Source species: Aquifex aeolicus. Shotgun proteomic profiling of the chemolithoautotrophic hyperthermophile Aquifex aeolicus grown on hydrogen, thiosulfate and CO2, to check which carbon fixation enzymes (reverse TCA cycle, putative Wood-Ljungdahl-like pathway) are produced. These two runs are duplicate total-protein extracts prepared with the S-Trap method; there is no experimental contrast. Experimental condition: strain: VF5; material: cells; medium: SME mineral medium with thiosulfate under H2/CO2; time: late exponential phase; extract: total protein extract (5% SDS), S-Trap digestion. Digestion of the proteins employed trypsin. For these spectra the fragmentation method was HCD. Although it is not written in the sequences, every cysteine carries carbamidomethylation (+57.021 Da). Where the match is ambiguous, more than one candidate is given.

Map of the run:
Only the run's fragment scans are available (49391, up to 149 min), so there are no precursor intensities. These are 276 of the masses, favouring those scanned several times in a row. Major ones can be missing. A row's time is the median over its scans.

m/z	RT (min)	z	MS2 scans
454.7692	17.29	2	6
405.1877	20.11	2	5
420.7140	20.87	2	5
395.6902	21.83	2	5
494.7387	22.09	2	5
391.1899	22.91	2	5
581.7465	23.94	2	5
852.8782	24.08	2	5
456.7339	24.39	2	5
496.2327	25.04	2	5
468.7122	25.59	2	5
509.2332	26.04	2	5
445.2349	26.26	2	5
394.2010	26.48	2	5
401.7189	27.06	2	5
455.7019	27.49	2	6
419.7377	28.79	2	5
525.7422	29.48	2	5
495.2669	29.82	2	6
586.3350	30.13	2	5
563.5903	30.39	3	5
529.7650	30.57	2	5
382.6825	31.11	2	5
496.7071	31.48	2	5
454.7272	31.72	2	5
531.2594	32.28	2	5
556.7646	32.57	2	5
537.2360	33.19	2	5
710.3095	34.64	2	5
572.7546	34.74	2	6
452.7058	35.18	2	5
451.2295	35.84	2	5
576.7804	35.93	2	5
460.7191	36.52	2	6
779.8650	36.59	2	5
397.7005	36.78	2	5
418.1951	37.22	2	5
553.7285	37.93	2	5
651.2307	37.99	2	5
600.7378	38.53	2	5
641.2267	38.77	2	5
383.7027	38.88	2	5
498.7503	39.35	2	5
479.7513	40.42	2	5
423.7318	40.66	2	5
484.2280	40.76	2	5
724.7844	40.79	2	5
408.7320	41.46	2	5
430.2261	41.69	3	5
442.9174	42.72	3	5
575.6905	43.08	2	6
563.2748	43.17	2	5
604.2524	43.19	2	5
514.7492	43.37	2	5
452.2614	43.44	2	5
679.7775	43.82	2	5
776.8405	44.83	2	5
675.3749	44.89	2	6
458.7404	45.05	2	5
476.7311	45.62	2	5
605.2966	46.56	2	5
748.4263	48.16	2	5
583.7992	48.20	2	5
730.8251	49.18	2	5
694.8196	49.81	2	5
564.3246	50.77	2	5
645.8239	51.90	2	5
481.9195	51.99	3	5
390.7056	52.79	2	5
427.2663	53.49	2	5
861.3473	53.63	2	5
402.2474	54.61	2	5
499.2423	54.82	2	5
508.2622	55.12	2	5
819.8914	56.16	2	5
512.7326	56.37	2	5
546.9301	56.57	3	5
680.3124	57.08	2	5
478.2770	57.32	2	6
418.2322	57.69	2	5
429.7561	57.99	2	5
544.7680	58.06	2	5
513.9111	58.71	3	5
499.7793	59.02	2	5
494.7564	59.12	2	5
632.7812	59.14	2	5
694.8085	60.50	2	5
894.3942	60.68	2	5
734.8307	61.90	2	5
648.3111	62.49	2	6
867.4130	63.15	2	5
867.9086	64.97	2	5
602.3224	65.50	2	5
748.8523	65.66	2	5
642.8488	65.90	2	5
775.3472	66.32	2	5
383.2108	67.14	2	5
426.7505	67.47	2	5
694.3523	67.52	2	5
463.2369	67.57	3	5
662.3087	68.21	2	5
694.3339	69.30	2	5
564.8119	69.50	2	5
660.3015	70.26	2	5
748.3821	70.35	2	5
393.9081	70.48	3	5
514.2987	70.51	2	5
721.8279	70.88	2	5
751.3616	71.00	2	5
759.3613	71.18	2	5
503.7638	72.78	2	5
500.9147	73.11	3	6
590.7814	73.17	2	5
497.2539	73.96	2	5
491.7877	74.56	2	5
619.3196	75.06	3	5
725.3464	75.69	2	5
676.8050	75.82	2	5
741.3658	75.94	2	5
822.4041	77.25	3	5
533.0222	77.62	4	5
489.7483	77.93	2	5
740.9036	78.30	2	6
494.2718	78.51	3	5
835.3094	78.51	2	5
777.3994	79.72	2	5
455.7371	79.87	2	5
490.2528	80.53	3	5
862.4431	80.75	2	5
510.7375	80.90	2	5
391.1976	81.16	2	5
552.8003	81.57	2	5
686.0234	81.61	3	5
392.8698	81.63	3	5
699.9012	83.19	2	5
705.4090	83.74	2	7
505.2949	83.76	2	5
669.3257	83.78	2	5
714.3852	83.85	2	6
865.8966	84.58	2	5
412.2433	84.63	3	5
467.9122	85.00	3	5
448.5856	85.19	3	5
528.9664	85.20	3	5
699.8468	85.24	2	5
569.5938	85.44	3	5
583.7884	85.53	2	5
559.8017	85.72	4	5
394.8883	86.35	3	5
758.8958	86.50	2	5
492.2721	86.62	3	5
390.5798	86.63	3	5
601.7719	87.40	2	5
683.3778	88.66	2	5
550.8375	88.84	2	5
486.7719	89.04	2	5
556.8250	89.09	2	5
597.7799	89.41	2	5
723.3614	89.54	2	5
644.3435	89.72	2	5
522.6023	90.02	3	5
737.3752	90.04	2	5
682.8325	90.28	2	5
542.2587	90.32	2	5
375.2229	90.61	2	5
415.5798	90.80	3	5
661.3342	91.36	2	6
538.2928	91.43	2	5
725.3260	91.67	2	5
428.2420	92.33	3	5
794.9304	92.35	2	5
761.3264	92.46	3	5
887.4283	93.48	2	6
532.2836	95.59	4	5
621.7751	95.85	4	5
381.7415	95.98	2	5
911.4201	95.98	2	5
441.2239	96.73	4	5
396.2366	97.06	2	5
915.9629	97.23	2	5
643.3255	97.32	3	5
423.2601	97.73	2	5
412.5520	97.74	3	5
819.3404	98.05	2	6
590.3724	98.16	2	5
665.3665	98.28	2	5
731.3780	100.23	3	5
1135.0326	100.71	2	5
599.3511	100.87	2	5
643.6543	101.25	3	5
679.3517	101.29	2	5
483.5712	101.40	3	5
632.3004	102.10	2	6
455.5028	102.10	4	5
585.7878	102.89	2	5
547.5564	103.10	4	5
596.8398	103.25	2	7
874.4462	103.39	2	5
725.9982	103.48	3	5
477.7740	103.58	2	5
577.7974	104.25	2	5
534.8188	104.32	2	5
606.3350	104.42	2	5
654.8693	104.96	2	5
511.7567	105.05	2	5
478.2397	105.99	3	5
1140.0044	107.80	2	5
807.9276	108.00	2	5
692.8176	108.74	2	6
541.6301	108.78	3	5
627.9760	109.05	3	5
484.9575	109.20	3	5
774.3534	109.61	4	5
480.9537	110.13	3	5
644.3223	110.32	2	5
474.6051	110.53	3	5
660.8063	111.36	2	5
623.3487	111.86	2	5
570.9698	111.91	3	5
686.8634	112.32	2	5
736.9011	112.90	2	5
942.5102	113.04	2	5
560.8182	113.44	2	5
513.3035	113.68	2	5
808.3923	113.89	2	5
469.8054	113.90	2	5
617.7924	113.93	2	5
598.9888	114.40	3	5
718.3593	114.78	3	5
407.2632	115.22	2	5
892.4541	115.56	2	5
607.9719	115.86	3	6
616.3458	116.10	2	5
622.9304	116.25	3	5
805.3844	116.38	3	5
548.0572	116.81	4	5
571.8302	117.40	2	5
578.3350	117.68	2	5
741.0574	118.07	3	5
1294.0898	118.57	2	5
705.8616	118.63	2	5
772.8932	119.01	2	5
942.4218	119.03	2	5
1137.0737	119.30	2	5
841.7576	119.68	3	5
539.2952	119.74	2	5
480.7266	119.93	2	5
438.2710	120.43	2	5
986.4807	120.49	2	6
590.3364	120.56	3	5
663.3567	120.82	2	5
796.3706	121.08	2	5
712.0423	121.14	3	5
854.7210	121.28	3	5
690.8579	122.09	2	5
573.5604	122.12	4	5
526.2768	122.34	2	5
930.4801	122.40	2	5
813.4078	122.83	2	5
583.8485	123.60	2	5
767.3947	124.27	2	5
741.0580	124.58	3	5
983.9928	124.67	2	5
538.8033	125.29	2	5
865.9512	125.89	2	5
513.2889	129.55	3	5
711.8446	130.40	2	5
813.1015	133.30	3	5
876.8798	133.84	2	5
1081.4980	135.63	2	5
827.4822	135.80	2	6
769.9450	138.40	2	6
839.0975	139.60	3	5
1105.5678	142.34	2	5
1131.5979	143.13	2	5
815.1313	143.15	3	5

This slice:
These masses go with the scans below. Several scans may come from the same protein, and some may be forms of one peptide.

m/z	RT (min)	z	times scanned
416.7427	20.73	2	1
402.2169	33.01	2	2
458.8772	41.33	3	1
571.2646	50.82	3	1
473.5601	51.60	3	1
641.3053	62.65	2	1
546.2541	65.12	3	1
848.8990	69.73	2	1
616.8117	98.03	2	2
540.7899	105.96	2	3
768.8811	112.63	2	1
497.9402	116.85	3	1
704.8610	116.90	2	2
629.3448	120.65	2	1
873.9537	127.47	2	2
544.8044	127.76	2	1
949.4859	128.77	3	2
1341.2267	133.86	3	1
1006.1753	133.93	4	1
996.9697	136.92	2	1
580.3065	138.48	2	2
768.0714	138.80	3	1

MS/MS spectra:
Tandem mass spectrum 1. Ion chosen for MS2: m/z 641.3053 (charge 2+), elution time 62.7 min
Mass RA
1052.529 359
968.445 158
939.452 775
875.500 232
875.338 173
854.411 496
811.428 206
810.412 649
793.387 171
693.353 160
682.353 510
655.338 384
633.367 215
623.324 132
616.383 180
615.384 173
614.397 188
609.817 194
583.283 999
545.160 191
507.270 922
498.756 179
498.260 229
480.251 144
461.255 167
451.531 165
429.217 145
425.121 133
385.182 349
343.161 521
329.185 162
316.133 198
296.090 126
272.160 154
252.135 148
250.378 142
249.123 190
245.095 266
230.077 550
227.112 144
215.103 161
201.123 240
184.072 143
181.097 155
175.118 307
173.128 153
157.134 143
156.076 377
Top candidate: NDLEQVGYTSR [very high]
Ions assigned: [(583.283, "y5"), (939.452, "y8"), (810.412, "y7"), (230.077, "b2"), (343.161, "b3"), (682.353, "y6"), (1052.529, "y9"), (175.118, "y1"), (793.387, "y7-NH3")]

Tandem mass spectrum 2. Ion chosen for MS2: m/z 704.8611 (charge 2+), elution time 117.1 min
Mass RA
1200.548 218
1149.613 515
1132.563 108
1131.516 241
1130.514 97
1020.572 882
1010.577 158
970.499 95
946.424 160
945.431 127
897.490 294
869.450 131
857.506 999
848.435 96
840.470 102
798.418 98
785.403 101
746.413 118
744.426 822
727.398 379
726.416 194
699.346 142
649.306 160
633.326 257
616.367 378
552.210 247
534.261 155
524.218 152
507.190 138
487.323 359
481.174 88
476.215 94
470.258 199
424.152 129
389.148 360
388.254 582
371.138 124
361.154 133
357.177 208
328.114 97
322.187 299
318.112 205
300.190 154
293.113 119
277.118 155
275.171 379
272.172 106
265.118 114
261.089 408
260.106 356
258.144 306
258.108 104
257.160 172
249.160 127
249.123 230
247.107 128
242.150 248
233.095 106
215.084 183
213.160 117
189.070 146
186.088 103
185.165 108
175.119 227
Top candidate: AGMEYIQEVIQK [very high]
Ions assigned: [(857.506, "y7"), (1020.572, "y8"), (744.426, "y6"), (388.254, "y3"), (1149.613, "y9"), (261.089, "int(ME)"), (275.171, "y2"), (727.398, "y6-NH3"), (616.367, "y5"), (389.148, "b4"), (487.323, "y4"), (260.106, "b3"), (258.144, "y2-NH3"), (242.150, "int(IQ)"), (552.210, "b5"), (357.177, "int(QEV)"), (318.112, "int(GME)"), (470.258, "int(IQEV)"), (726.416, "y6-H2O"), (257.160, "y2-H2O"), (524.218, "a5"), (189.070, "int(GM)"), (361.154, "a4"), (424.152, "int(MEY)"), (371.138, "b4-H2O"), (293.113, "int(EY)"), (213.160, "int(VI)"), (265.118, "int(EY-CO)"), (185.165, "int(VI-CO)"), (233.095, "int(ME-CO)"), (258.108, "int(QE)"), (481.174, "int(GMEY)")]

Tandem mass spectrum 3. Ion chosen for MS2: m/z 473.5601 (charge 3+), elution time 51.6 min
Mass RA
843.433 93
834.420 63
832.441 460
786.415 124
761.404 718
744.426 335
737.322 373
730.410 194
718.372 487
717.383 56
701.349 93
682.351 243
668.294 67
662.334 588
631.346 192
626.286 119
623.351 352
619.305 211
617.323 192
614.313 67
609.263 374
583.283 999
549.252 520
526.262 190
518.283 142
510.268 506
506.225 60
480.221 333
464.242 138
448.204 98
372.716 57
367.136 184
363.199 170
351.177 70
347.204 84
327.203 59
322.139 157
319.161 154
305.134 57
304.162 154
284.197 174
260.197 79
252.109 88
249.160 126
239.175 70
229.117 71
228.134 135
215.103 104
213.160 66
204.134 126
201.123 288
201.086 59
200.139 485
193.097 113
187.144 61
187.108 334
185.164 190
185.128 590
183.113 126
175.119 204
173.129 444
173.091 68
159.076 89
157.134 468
Against scan 1, the neutral mass is about 137.06 Da heavier. Recurring here: that scan's y1, y5 and y6. Moved by the same mass: that scan's b2 to 367.136 (b3 here), b3 to 480.221 (b4 here).
Top candidate: HNDLEQVGYTSR [very high]
Ions assigned: [(583.283, "y5"), (609.263, "b5"), (737.322, "b6"), (480.221, "b4"), (682.351, "y6"), (175.119, "y1"), (526.262, "y4"), (367.136, "b3"), (363.199, "y3"), (322.139, "int(GYT)"), (252.109, "b2"), (305.134, "b5++")]
Probably mixed in: IAVITEDGK, 2+, precursor 473.27. Ions: b2 185.128, y2 204.134, b3 284.197, y3 319.161, y4 448.204, y5 549.252, y6 662.334, y7 761.404, y8 832.441

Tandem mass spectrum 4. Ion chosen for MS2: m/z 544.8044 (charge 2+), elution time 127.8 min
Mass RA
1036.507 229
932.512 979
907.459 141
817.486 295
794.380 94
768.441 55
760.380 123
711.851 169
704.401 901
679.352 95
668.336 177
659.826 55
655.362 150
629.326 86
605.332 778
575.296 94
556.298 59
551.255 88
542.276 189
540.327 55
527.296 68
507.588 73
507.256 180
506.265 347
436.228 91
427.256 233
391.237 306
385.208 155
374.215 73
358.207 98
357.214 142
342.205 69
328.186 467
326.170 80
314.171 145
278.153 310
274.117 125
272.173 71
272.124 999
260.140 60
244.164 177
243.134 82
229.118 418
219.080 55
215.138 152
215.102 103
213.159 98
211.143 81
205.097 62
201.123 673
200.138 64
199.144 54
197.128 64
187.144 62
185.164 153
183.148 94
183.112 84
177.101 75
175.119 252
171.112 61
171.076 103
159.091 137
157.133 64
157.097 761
Top candidate: GVDLVVDIMK [very high]
Ions assigned: [(272.124, "b3"), (932.512, "y8"), (704.401, "y6"), (605.332, "y5"), (157.097, "b2"), (201.123, "int(DL-CO)"), (328.186, "int(VDL)"), (229.118, "int(DL)"), (506.265, "y4"), (278.153, "y2"), (391.237, "y3"), (817.486, "y7"), (427.256, "int(VDLV)"), (385.208, "b4"), (185.164, "int(LV-CO)"), (314.171, "int(VVD)"), (357.214, "a4"), (215.102, "int(VD)"), (213.159, "int(LV)"), (374.215, "y3-NH3"), (260.140, "y2-H2O"), (199.144, "int(VV)")]

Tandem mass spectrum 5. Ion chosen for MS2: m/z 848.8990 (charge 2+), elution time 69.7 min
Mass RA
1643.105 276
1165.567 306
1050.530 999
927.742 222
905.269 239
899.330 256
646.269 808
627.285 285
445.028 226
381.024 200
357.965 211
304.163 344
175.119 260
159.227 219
Top candidate: KEEGSDPGAVVYEGMK as its M+1 isotope [low]
Ions assigned: [(1050.530, "y10"), (646.269, "b6"), (1165.567, "y11"), (627.285, "y5")]

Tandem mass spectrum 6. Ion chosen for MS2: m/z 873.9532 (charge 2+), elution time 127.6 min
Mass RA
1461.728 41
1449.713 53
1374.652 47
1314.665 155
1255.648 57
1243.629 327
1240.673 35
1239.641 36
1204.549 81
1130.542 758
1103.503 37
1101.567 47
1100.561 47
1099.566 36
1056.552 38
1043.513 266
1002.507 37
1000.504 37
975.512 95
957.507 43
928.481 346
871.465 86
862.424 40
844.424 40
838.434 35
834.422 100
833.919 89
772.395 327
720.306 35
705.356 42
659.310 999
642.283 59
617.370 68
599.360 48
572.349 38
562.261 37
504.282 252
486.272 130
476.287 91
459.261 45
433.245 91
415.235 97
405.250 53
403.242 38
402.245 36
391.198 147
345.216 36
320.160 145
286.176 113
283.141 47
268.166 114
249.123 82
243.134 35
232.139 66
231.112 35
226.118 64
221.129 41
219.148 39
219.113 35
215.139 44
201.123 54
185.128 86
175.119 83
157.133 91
Top candidate: AITFAISDGVIPSNEGR [very high]
Ions assigned: [(659.310, "y6"), (1130.542, "y11"), (928.481, "y9"), (1243.629, "y12"), (772.395, "y7"), (1043.513, "y10"), (504.282, "b5"), (1314.665, "y13"), (320.160, "int(TFA)"), (486.272, "b5-H2O"), (268.166, "b3-H2O"), (286.176, "b3"), (415.235, "b4-H2O"), (975.512, "b10"), (433.245, "b4"), (157.133, "a2"), (476.287, "a5"), (185.128, "b2"), (871.465, "y8"), (175.119, "y1"), (249.123, "int(TF)"), (617.370, "b6"), (232.139, "y2"), (642.283, "y6-NH3"), (201.123, "int(IS)"), (405.250, "a4"), (599.360, "b6-H2O"), (215.139, "int(IT)"), (957.507, "b10-H2O"), (1461.728, "y14"), (221.129, "int(TF-CO)"), (562.261, "y5"), (231.112, "int(TF-H2O)"), (219.113, "int(FA)"), (838.434, "y16++")]

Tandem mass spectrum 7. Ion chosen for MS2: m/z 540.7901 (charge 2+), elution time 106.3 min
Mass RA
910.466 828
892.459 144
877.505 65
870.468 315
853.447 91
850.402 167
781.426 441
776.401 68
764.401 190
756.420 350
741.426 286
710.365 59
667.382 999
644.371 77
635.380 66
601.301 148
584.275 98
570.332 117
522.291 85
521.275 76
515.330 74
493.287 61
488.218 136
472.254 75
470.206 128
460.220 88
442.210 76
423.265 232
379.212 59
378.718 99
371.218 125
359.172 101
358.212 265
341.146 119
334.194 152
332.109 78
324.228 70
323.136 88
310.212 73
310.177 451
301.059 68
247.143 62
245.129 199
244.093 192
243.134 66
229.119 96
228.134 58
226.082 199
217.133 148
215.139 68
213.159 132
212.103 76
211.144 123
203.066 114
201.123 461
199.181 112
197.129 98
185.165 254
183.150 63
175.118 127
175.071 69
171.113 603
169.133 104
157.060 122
Top candidate: GIENPFLYK [very high]
Ions assigned: [(667.382, "y5"), (910.466, "y7"), (171.113, "b2"), (310.177, "y2"), (781.426, "y6"), (358.212, "int(PFL)"), (423.265, "y3"), (764.401, "y6-NH3"), (334.194, "y5++"), (892.459, "y7-H2O"), (488.218, "int(ENPF)"), (341.146, "int(ENP)"), (570.332, "y4"), (359.172, "int(NPF)"), (323.136, "int(ENP-H2O)"), (521.275, "int(PFLY)"), (472.254, "int(NPFL)")]

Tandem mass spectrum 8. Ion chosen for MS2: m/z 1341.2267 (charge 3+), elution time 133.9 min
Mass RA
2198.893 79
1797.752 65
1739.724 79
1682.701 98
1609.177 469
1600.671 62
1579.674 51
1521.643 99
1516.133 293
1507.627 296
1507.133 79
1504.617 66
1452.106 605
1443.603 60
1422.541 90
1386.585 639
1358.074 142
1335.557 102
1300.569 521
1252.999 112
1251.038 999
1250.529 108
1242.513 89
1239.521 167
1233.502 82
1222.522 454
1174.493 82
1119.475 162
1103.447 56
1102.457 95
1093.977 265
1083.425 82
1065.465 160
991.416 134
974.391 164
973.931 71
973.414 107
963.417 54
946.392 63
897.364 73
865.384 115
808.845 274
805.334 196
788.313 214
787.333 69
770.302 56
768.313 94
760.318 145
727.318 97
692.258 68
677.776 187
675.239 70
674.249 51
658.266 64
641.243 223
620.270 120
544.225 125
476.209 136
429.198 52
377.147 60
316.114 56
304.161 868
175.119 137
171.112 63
Top candidate: LGEEDNFWQMGDVGPCGPSSEIYVDRGEEYEGDER [very high]
Ions assigned: [(1251.038, "y22++"), (304.161, "y2"), (1386.585, "y25++"), (1452.106, "y26++"), (1300.569, "y23++"), (1609.177, "y28++"), (1222.522, "y21++"), (1507.627, "y27-NH3++"), (1516.133, "y27++"), (808.845, "y13++"), (1093.977, "y19++"), (641.243, "b6-NH3"), (788.313, "b7-NH3"), (805.334, "b7"), (677.776, "y11++"), (1239.521, "y10"), (974.391, "b8-NH3"), (1119.475, "b9"), (1065.465, "y18++"), (1358.074, "y24++"), (175.119, "y1"), (476.209, "y4"), (991.416, "b8"), (544.225, "b5"), (620.270, "y10++"), (865.384, "y14++"), (1250.529, "b10"), (973.414, "y16++"), (1335.557, "precursor-NH3+++"), (1521.643, "b13"), (1682.701, "y29++"), (727.318, "y12++"), (1102.457, "b9-NH3"), (768.313, "y6"), (1242.513, "y22-NH3++"), (1083.425, "y9"), (1233.502, "b10-NH3"), (1739.724, "y30++"), (1507.133, "y27-H2O++"), (897.364, "y7"), (787.333, "b7-H2O"), (1504.617, "b13-NH3"), (658.266, "b6"), (171.112, "b2"), (1600.671, "y28-NH3++"), (377.147, "int(DNF)"), (1443.603, "y26-NH3++"), (316.114, "int(GEE)"), (963.417, "a8"), (429.198, "b4")]

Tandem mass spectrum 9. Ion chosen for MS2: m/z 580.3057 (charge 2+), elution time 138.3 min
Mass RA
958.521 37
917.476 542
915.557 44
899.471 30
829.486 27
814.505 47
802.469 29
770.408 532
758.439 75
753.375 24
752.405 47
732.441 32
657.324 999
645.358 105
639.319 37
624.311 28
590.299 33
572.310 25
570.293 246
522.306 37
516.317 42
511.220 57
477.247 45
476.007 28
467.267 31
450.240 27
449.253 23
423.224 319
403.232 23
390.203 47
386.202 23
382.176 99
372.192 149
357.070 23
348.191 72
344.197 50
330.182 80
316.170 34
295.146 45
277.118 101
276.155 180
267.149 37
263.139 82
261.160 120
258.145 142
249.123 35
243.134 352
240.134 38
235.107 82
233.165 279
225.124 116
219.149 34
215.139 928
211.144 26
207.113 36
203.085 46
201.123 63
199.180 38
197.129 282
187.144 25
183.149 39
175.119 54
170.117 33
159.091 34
Top candidate: ELFLSFFEK [very high]
Ions assigned: [(657.324, "y5"), (215.139, "a2"), (917.476, "y7"), (770.408, "y6"), (243.134, "b2"), (423.224, "y3"), (233.165, "int(LF-CO)"), (570.293, "y4"), (276.155, "y2"), (372.192, "b3-H2O"), (258.145, "y2-H2O"), (261.160, "int(LF)"), (225.124, "b2-H2O"), (277.118, "int(FE)"), (382.176, "int(SFF)"), (235.107, "int(SF)"), (330.182, "int(FLS-H2O)"), (348.191, "int(FLS)"), (201.123, "int(LS)"), (511.220, "int(SFFE)"), (752.405, "y6-H2O"), (390.203, "b3"), (295.146, "int(FF)"), (639.319, "y5-H2O"), (267.149, "int(FF-CO)"), (207.113, "int(SF-CO)"), (249.123, "int(FE-CO)"), (899.471, "y7-H2O"), (450.240, "y7-H2O++"), (572.310, "b5-H2O"), (753.375, "y6-NH3")]

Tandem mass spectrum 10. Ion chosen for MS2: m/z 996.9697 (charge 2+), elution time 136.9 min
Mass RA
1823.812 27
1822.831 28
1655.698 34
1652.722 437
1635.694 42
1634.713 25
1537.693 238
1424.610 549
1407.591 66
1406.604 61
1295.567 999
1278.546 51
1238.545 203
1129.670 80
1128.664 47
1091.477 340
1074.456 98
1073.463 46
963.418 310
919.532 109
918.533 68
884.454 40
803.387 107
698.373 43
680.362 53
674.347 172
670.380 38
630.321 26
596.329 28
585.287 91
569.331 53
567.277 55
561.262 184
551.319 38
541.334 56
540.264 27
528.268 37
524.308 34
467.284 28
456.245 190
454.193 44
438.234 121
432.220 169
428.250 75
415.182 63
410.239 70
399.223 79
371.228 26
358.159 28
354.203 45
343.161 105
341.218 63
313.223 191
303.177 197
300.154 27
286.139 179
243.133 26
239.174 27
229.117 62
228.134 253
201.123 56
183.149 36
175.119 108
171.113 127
Top candidate: GLGIDLEGFQCELEEQR [very high]
Ions assigned: [(1295.567, "y10"), (1424.610, "y11"), (1652.722, "y13"), (1091.477, "y8"), (963.418, "y7"), (228.134, "b3"), (1537.693, "y12"), (1238.545, "y9"), (303.177, "y2"), (313.223, "a4"), (456.245, "b5"), (561.262, "y4"), (286.139, "int(GID)"), (674.347, "y5"), (432.220, "y3"), (171.113, "b2"), (438.234, "b5-H2O"), (175.119, "y1"), (803.387, "y6"), (1074.456, "y8-NH3"), (399.223, "int(LGID)"), (428.250, "a5"), (1407.591, "y11-NH3"), (415.182, "int(DLEG)"), (341.218, "b4"), (229.117, "int(ID)"), (1406.604, "y11-H2O"), (541.334, "a6"), (201.123, "int(ID-CO)"), (680.362, "b7-H2O"), (569.331, "b6"), (1278.546, "y10-NH3"), (1073.463, "y8-H2O"), (698.373, "b7"), (1635.694, "y13-NH3"), (884.454, "b9-H2O"), (670.380, "a7"), (551.319, "b6-H2O"), (1822.831, "y15"), (358.159, "int(DLE)"), (300.154, "int(LEG)"), (243.133, "int(LE)"), (1634.713, "y13-H2O")]

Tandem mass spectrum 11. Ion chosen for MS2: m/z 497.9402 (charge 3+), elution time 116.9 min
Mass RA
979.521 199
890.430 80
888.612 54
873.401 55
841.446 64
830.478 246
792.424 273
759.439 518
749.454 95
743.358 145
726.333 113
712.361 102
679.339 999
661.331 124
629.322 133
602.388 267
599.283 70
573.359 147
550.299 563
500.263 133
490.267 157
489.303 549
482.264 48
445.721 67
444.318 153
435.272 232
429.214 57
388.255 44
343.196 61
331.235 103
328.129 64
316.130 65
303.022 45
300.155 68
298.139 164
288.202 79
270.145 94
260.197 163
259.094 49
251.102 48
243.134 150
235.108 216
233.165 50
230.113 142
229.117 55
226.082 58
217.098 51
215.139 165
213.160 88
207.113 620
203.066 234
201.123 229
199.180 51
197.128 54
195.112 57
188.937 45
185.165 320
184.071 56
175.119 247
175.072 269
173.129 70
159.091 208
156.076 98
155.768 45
Top candidate: KEELENFITQLK [very high]
Ions assigned: [(489.303, "y4"), (602.388, "y5"), (260.197, "y2"), (743.358, "b6"), (629.322, "b5"), (726.333, "b6-NH3"), (749.454, "y6"), (890.430, "b7"), (445.721, "b7++"), (873.401, "b7-NH3"), (482.264, "b4-H2O"), (388.255, "y3")]
Probably mixed in: YAWEIALK, 2+, precursor 497.27. Ions: b2 235.108, y3 331.235, y4 444.318, y5 573.359, y6 759.439, y7 830.478

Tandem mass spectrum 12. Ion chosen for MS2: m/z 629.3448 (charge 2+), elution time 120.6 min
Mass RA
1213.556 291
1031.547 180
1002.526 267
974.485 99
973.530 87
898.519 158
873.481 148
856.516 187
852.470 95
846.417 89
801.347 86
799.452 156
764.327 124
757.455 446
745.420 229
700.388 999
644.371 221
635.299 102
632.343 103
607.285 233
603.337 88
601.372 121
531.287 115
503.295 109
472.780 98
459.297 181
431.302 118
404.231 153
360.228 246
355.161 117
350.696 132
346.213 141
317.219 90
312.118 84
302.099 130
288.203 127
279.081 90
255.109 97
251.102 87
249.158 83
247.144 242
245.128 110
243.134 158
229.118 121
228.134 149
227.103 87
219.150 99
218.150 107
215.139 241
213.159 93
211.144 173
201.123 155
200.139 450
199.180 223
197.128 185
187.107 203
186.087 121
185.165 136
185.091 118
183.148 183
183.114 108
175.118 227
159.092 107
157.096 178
Top candidate: AAIEQLEVWAK [high]
Ions assigned: [(200.139, "y2-H2O"), (1002.526, "y8"), (745.420, "y6"), (201.123, "y2-NH3"), (404.231, "y3"), (873.481, "y7"), (503.295, "y4"), (159.092, "immonium W"), (218.150, "y2"), (632.343, "y5")]

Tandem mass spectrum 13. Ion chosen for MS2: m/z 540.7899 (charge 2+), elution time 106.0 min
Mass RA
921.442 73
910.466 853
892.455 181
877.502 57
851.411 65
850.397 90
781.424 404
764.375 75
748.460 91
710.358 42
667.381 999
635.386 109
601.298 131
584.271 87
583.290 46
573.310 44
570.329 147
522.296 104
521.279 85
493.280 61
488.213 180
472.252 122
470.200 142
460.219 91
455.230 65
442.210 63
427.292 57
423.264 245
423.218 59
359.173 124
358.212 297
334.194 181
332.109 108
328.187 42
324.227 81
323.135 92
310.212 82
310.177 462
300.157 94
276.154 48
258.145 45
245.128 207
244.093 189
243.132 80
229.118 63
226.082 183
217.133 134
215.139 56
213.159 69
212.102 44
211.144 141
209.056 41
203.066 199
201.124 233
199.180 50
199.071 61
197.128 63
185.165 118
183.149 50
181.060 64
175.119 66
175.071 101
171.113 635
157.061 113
The same precursor as scan 7 and at about the same time. Recurring here: that scan's b2, y2, y3, y4, y5, y5++, y6 and y7.
Top candidate: GIENPFLYK [very high]
Ions assigned: [(667.381, "y5"), (910.466, "y7"), (171.113, "b2"), (310.177, "y2"), (781.424, "y6"), (358.212, "int(PFL)"), (423.264, "y3"), (245.128, "int(PF)"), (244.093, "int(EN)"), (226.082, "int(EN-H2O)"), (892.455, "y7-H2O"), (334.194, "y5++"), (488.213, "int(ENPF)"), (570.329, "y4"), (217.133, "int(PF-CO)"), (359.173, "int(NPF)"), (472.252, "int(NPFL)"), (300.157, "b3"), (521.279, "int(PFLY)"), (243.132, "int(IE)"), (215.139, "int(IE-CO)"), (212.102, "int(NP)")]

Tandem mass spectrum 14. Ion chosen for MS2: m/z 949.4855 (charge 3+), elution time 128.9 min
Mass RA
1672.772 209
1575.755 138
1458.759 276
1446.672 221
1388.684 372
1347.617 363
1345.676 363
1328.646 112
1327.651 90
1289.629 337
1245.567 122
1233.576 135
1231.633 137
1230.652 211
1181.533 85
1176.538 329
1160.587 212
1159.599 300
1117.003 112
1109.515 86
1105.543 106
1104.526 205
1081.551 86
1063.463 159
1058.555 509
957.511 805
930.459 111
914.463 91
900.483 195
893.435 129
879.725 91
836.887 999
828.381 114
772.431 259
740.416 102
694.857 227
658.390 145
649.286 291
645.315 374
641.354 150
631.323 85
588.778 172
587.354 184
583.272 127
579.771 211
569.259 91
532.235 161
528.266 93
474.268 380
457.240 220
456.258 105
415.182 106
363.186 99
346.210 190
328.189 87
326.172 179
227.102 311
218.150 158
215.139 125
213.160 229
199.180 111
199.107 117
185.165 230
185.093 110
Top candidate: FDKEEPSETLLVIDATTGQNAIQQAK [very high]
Ions assigned: [(957.511, "y9"), (1058.555, "y10"), (474.268, "y4"), (645.315, "b11++"), (1388.684, "b12"), (1345.676, "y13"), (1289.629, "b11"), (1176.538, "b10"), (227.102, "int(EP)"), (1159.599, "y11"), (649.286, "b5"), (1458.759, "y14"), (772.431, "y7"), (185.165, "int(LV-CO)"), (213.160, "int(LV)"), (694.857, "b12++"), (457.240, "y4-NH3"), (579.771, "b10-H2O++"), (1230.652, "y12"), (900.483, "y8"), (346.210, "y3"), (587.354, "y5"), (588.778, "b10++"), (532.235, "b9++"), (1063.463, "b9"), (218.150, "y2"), (641.354, "y6-NH3"), (658.390, "y6"), (215.139, "int(TL)"), (199.107, "int(EP-CO)"), (1328.646, "y13-NH3"), (185.093, "int(PS)"), (415.182, "int(PSET)"), (456.258, "y4-H2O"), (528.266, "int(PSETL)"), (1327.651, "y13-H2O"), (328.189, "int(VID)")]

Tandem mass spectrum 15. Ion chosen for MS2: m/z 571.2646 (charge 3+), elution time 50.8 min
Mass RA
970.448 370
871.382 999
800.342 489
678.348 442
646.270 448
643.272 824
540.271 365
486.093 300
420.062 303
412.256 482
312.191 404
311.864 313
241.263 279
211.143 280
Top candidate: KEEGSDPGAVVYEGM(ox)K [high]
Ions assigned: [(871.382, "b9"), (643.272, "y5"), (800.342, "b8"), (646.270, "b6"), (678.348, "y6-CH4SO"), (970.448, "b10")]

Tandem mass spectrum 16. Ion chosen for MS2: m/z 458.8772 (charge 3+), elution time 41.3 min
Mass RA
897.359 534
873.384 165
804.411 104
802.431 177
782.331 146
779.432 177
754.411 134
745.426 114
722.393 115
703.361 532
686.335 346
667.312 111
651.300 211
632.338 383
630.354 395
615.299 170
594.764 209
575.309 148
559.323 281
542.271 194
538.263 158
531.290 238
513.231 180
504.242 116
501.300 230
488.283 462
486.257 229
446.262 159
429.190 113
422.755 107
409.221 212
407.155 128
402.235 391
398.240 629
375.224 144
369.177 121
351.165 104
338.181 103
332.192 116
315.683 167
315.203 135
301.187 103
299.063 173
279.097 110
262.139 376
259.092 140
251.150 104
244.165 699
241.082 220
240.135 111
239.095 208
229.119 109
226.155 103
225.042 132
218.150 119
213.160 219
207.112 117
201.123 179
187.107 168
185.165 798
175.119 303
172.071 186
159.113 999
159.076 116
Top candidate: SVYKDDEEAYR [very high]
Ions assigned: [(159.113, "a2"), (897.359, "y7"), (175.119, "y1"), (409.221, "y3"), (594.764, "y9++"), (513.231, "y8++"), (187.107, "b2"), (538.263, "y4"), (782.331, "y6"), (667.312, "y5"), (338.181, "y2")]

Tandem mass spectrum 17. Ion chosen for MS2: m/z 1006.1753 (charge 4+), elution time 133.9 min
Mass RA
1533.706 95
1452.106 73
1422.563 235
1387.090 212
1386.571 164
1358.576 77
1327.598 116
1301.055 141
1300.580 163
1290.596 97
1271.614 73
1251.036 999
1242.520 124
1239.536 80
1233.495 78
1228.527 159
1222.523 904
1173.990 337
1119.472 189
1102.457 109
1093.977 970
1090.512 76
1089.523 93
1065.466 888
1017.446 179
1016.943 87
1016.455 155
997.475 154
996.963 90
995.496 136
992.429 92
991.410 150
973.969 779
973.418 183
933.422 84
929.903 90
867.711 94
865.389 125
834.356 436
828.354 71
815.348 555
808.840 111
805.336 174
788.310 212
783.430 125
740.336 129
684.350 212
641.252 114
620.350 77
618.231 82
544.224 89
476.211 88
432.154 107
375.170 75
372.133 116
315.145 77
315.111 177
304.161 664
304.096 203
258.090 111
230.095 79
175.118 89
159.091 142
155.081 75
Same neutral mass as scan 8, at another charge and at about the same time. The peaks in common include scan 8's y16++, y18++, y19++, y21++, y22++, y23++, y25++ and y26++.
Top candidate: LGEEDNFWQMGDVGPCGPSSEIYVDRGEEYEGDER [very high]
Ions assigned: [(1251.036, "y22++"), (1093.977, "y19++"), (1222.523, "y21++"), (1065.466, "y18++"), (304.161, "y2"), (815.348, "y21+++"), (834.356, "y22+++"), (1173.990, "y20++"), (1422.563, "b12"), (788.310, "b7-NH3"), (304.096, "int(MGD)"), (1119.472, "b9"), (973.418, "y16++"), (1017.446, "y17++ iso1"), (315.111, "int(GPC)"), (805.336, "b7"), (1386.571, "y25++"), (1300.580, "y23++"), (991.410, "b8"), (159.091, "immonium W"), (865.389, "y14++"), (1242.520, "y22-NH3++"), (372.133, "int(GPCG)"), (808.840, "y13++"), (258.090, "int(PC)"), (1102.457, "b9-NH3"), (432.154, "int(QMGD)"), (929.903, "y15++"), (544.224, "b5"), (175.118, "y1"), (476.211, "y4"), (1016.943, "y17++"), (1239.536, "y10"), (230.095, "y4-NH3++"), (1233.495, "b10-NH3"), (315.145, "int(WQ)"), (155.081, "int(GP)"), (1452.106, "y26++")]

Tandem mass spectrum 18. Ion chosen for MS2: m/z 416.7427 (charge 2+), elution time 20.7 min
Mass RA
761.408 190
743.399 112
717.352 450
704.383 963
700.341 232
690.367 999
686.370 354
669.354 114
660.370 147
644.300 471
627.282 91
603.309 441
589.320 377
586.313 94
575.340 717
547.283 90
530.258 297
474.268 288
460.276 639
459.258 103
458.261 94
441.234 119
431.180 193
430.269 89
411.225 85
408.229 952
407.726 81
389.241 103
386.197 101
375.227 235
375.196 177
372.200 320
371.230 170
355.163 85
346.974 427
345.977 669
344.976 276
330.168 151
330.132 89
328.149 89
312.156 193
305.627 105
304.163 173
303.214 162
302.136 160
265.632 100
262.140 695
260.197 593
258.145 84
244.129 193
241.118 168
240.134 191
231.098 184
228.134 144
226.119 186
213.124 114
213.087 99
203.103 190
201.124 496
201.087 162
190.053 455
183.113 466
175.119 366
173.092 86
Top candidate: KESILDK [high]
Ions assigned: [(704.383, "y6"), (408.229, "precursor-NH3++"), (575.340, "y5"), (262.140, "y2"), (686.370, "b6"), (375.227, "y3"), (244.129, "y2-H2O"), (312.156, "int(ESI-H2O)"), (240.134, "b2-H2O"), (241.118, "b2-NH3"), (330.168, "int(ESI)"), (441.234, "b4-NH3"), (458.261, "b4"), (328.149, "b3-NH3"), (430.269, "a4"), (258.145, "b2")]

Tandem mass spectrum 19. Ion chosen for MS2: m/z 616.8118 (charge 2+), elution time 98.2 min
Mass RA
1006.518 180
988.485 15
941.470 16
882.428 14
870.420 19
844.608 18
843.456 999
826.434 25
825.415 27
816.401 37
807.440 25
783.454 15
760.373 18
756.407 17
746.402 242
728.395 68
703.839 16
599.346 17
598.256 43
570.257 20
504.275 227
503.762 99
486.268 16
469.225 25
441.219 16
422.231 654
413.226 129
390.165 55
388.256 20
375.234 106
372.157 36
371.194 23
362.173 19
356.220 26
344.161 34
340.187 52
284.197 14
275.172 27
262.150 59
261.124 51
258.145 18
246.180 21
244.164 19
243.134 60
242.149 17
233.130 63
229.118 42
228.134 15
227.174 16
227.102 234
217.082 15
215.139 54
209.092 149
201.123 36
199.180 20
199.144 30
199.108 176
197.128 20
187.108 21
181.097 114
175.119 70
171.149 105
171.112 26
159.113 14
Top candidate: EPYPELELSR [very high]
Ions assigned: [(843.456, "y7"), (422.231, "y7++"), (746.402, "y6"), (227.102, "b2"), (504.275, "y4"), (1006.518, "y8"), (199.108, "a2"), (209.092, "b2-H2O"), (413.226, "y7-H2O++"), (375.234, "y3"), (503.762, "y8++"), (175.119, "y1"), (728.395, "y6-H2O"), (233.130, "int(PY-CO)"), (243.134, "int(EL)"), (262.150, "y2"), (390.165, "b3"), (215.139, "int(EL-CO)"), (340.187, "int(PEL)"), (261.124, "int(PY)"), (372.157, "b3-H2O"), (201.123, "int(LS)"), (356.220, "int(LEL)"), (469.225, "int(PELE)"), (826.434, "y7-NH3"), (362.173, "a3"), (599.346, "y5-H2O"), (486.268, "y4-H2O")]

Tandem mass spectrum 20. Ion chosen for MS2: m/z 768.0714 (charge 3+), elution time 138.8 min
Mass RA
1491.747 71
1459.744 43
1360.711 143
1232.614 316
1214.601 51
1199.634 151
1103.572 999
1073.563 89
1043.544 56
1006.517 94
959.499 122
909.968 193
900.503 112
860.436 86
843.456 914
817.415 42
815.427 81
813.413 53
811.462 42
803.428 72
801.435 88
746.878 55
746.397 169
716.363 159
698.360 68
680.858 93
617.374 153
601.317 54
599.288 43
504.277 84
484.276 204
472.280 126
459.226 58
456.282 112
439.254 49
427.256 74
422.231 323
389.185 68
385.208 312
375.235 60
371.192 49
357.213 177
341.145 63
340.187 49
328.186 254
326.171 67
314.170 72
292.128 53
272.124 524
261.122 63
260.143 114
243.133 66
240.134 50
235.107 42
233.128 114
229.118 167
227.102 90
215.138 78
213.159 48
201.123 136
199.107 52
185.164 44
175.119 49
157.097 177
Against scan 19, the neutral mass is about 1069.58 Da heavier. Shared peaks include that scan's y1, y3, y4, y6, y7, y7++ and y8. Shifted by that mass: scan 19's b3 to 1459.744 (b13 here).
Top candidate: GVDLVVDIMKEPYPELELSR [very high]
Ions assigned: [(1103.572, "y9"), (843.456, "y7"), (272.124, "b3"), (422.231, "y7++"), (1232.614, "y10"), (385.208, "b4"), (328.186, "int(VDL)"), (484.276, "b5"), (909.968, "y15++"), (357.213, "a4"), (157.097, "b2"), (746.397, "y6"), (229.118, "int(DL)"), (1199.634, "b11"), (1360.711, "y11"), (201.123, "int(LS)"), (959.499, "y16++"), (233.128, "int(PY-CO)"), (260.143, "int(MK)"), (456.282, "a5"), (1006.517, "y8"), (680.858, "y11++"), (227.102, "int(EP)"), (1073.563, "y18++"), (860.436, "y14++"), (504.277, "y4"), (215.138, "int(EL-CO)"), (427.256, "int(VDLV)"), (314.170, "int(VVD)"), (1491.747, "y12"), (389.185, "int(MKE)"), (243.133, "int(EL)"), (261.122, "int(PY)"), (375.235, "y3"), (459.226, "int(VDIM)"), (199.107, "int(EP-CO)"), (1214.601, "y10-H2O"), (340.187, "int(PEL)"), (175.119, "y1"), (213.159, "int(LV)"), (185.164, "int(LV-CO)"), (1459.744, "b13"), (811.462, "b8")]

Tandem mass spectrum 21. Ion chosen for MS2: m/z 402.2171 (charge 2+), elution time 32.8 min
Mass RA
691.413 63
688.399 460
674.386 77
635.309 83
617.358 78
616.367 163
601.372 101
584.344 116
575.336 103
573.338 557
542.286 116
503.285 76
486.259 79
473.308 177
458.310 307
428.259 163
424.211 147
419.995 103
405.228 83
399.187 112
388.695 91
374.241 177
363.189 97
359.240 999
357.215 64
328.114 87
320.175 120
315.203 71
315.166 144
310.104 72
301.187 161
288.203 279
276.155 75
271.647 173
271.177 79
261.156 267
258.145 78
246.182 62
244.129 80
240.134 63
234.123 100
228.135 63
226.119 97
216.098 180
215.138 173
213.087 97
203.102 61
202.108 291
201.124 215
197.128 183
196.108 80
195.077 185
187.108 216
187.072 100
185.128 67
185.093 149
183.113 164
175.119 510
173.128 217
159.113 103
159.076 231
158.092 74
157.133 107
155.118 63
Top candidate: ETDVALR [very high]
Ions assigned: [(359.240, "y3"), (573.338, "y5"), (175.119, "y1"), (458.310, "y4"), (288.203, "y2"), (213.087, "b2-H2O"), (328.114, "b3-H2O"), (271.177, "y2-NH3"), (674.386, "y6"), (158.092, "y1-NH3"), (203.102, "a2")]

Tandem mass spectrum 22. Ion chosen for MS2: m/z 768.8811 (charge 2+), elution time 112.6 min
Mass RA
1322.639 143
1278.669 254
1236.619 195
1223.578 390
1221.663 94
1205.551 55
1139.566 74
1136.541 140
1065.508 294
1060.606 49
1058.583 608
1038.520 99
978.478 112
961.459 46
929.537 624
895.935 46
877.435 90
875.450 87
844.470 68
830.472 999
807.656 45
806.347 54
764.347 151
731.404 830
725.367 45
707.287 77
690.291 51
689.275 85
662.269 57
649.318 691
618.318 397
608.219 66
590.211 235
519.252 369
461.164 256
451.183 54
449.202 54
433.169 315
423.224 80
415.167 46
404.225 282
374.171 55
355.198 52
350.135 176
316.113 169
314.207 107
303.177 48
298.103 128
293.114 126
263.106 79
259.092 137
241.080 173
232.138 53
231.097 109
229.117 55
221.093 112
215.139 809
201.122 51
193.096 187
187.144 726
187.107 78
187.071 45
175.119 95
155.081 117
Top candidate: EEGYEVVLVDTAGR [very high]
Ions assigned: [(830.472, "y8"), (731.404, "y7"), (929.537, "y9"), (1058.583, "y10"), (618.318, "y6"), (519.252, "y5"), (404.225, "y4"), (461.164, "b4-H2O"), (1278.669, "y12"), (590.211, "b5-H2O"), (193.096, "int(GY-CO)"), (350.135, "int(EGY)"), (241.080, "b2-H2O"), (316.113, "b3"), (259.092, "b2"), (298.103, "b3-H2O"), (293.114, "int(YE)"), (221.093, "int(GY)"), (231.097, "a2"), (175.119, "y1"), (689.275, "b6-H2O"), (707.287, "b6"), (608.219, "b5"), (229.117, "int(EV)"), (449.202, "int(GYEV)"), (232.138, "y2"), (201.122, "int(EV-CO)"), (303.177, "y3"), (187.071, "int(EG)")]

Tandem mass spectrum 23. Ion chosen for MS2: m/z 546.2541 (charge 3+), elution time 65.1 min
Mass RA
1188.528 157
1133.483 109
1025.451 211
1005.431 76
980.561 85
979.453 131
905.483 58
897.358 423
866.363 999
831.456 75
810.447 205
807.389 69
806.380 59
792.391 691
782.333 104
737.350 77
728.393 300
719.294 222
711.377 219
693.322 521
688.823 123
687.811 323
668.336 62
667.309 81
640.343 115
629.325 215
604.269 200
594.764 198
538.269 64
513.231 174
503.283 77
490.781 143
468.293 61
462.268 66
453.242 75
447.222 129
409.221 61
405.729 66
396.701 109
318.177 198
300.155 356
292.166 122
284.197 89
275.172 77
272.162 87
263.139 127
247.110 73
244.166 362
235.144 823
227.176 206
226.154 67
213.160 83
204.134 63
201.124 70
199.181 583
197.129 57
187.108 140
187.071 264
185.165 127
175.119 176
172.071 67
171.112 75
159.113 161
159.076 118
Relative to scan 16, this peptide measures about 262.13 Da heavier. Shared peaks include that scan's y1, y3, y4, y5, y6, y7, y8++ and y9++.
Top candidate: YVSVYKDDEEAYR [very high]
Ions assigned: [(235.144, "a2"), (897.358, "y7"), (687.811, "y11++"), (1025.451, "y8"), (594.764, "y9++"), (175.119, "y1"), (513.231, "y8++"), (1188.528, "y9"), (263.139, "b2"), (782.333, "y6"), (667.309, "y5"), (737.350, "y12++"), (538.269, "y4"), (409.221, "y3")]

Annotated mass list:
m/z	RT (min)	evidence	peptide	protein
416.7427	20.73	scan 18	KESILDK	ftsY
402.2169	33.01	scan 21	ETDVALR	alaS
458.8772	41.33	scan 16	SVYKDDEEAYR	alaS
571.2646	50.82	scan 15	KEEGSDPGAVVYEGM(ox)K	ftsY
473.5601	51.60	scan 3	HNDLEQVGYTSR	alaS
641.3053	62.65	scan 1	NDLEQVGYTSR	alaS
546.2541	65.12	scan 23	YVSVYKDDEEAYR	alaS
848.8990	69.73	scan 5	KEEGSDPGAVVYEGMK as its M+1 isotope (uncertain)	ftsY, if the peptide is right
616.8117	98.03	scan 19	EPYPELELSR	alaS
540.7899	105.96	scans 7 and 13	GIENPFLYK	alaS
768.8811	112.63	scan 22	EEGYEVVLVDTAGR	ftsY
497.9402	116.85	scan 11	KEELENFITQLK	ftsY
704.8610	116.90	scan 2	AGMEYIQEVIQK	alaS
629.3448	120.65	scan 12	AAIEQLEVWAK	ftsY
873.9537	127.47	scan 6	AITFAISDGVIPSNEGR	alaS
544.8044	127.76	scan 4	GVDLVVDIMK	alaS
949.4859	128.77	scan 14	FDKEEPSETLLVIDATTGQNAIQQAK	ftsY
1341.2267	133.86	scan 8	LGEEDNFWQMGDVGPCGPSSEIYVDRGEEYEGDER	alaS
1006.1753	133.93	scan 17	LGEEDNFWQMGDVGPCGPSSEIYVDRGEEYEGDER	alaS
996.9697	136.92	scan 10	GLGIDLEGFQCELEEQR	alaS
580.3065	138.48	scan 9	ELFLSFFEK	alaS
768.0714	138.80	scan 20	GVDLVVDIMKEPYPELELSR	alaS

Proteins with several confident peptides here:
- Scans 1, 2, 3, 4, 6, 7, 8, 9, 10, 13, 16, 17, 19, 20, 21 and 23: 14 peptides of Alanine--tRNA ligase (alaS, O67323). These scans cover residues 10-18, 75-86, 127-139, 155-189, 262-268, 276-292, 311-339, 359-370 and 406-422 of its 867 residues.
- Scans 11, 12, 14, 15, 18 and 22: 6 peptides of Signal recognition particle receptor FtsY (ftsY, O67066). These scans cover residues 140-151, 161-167, 302-312, 321-336, 340-353 and 374-399 of its 461 residues. Scan 5 may belong here too.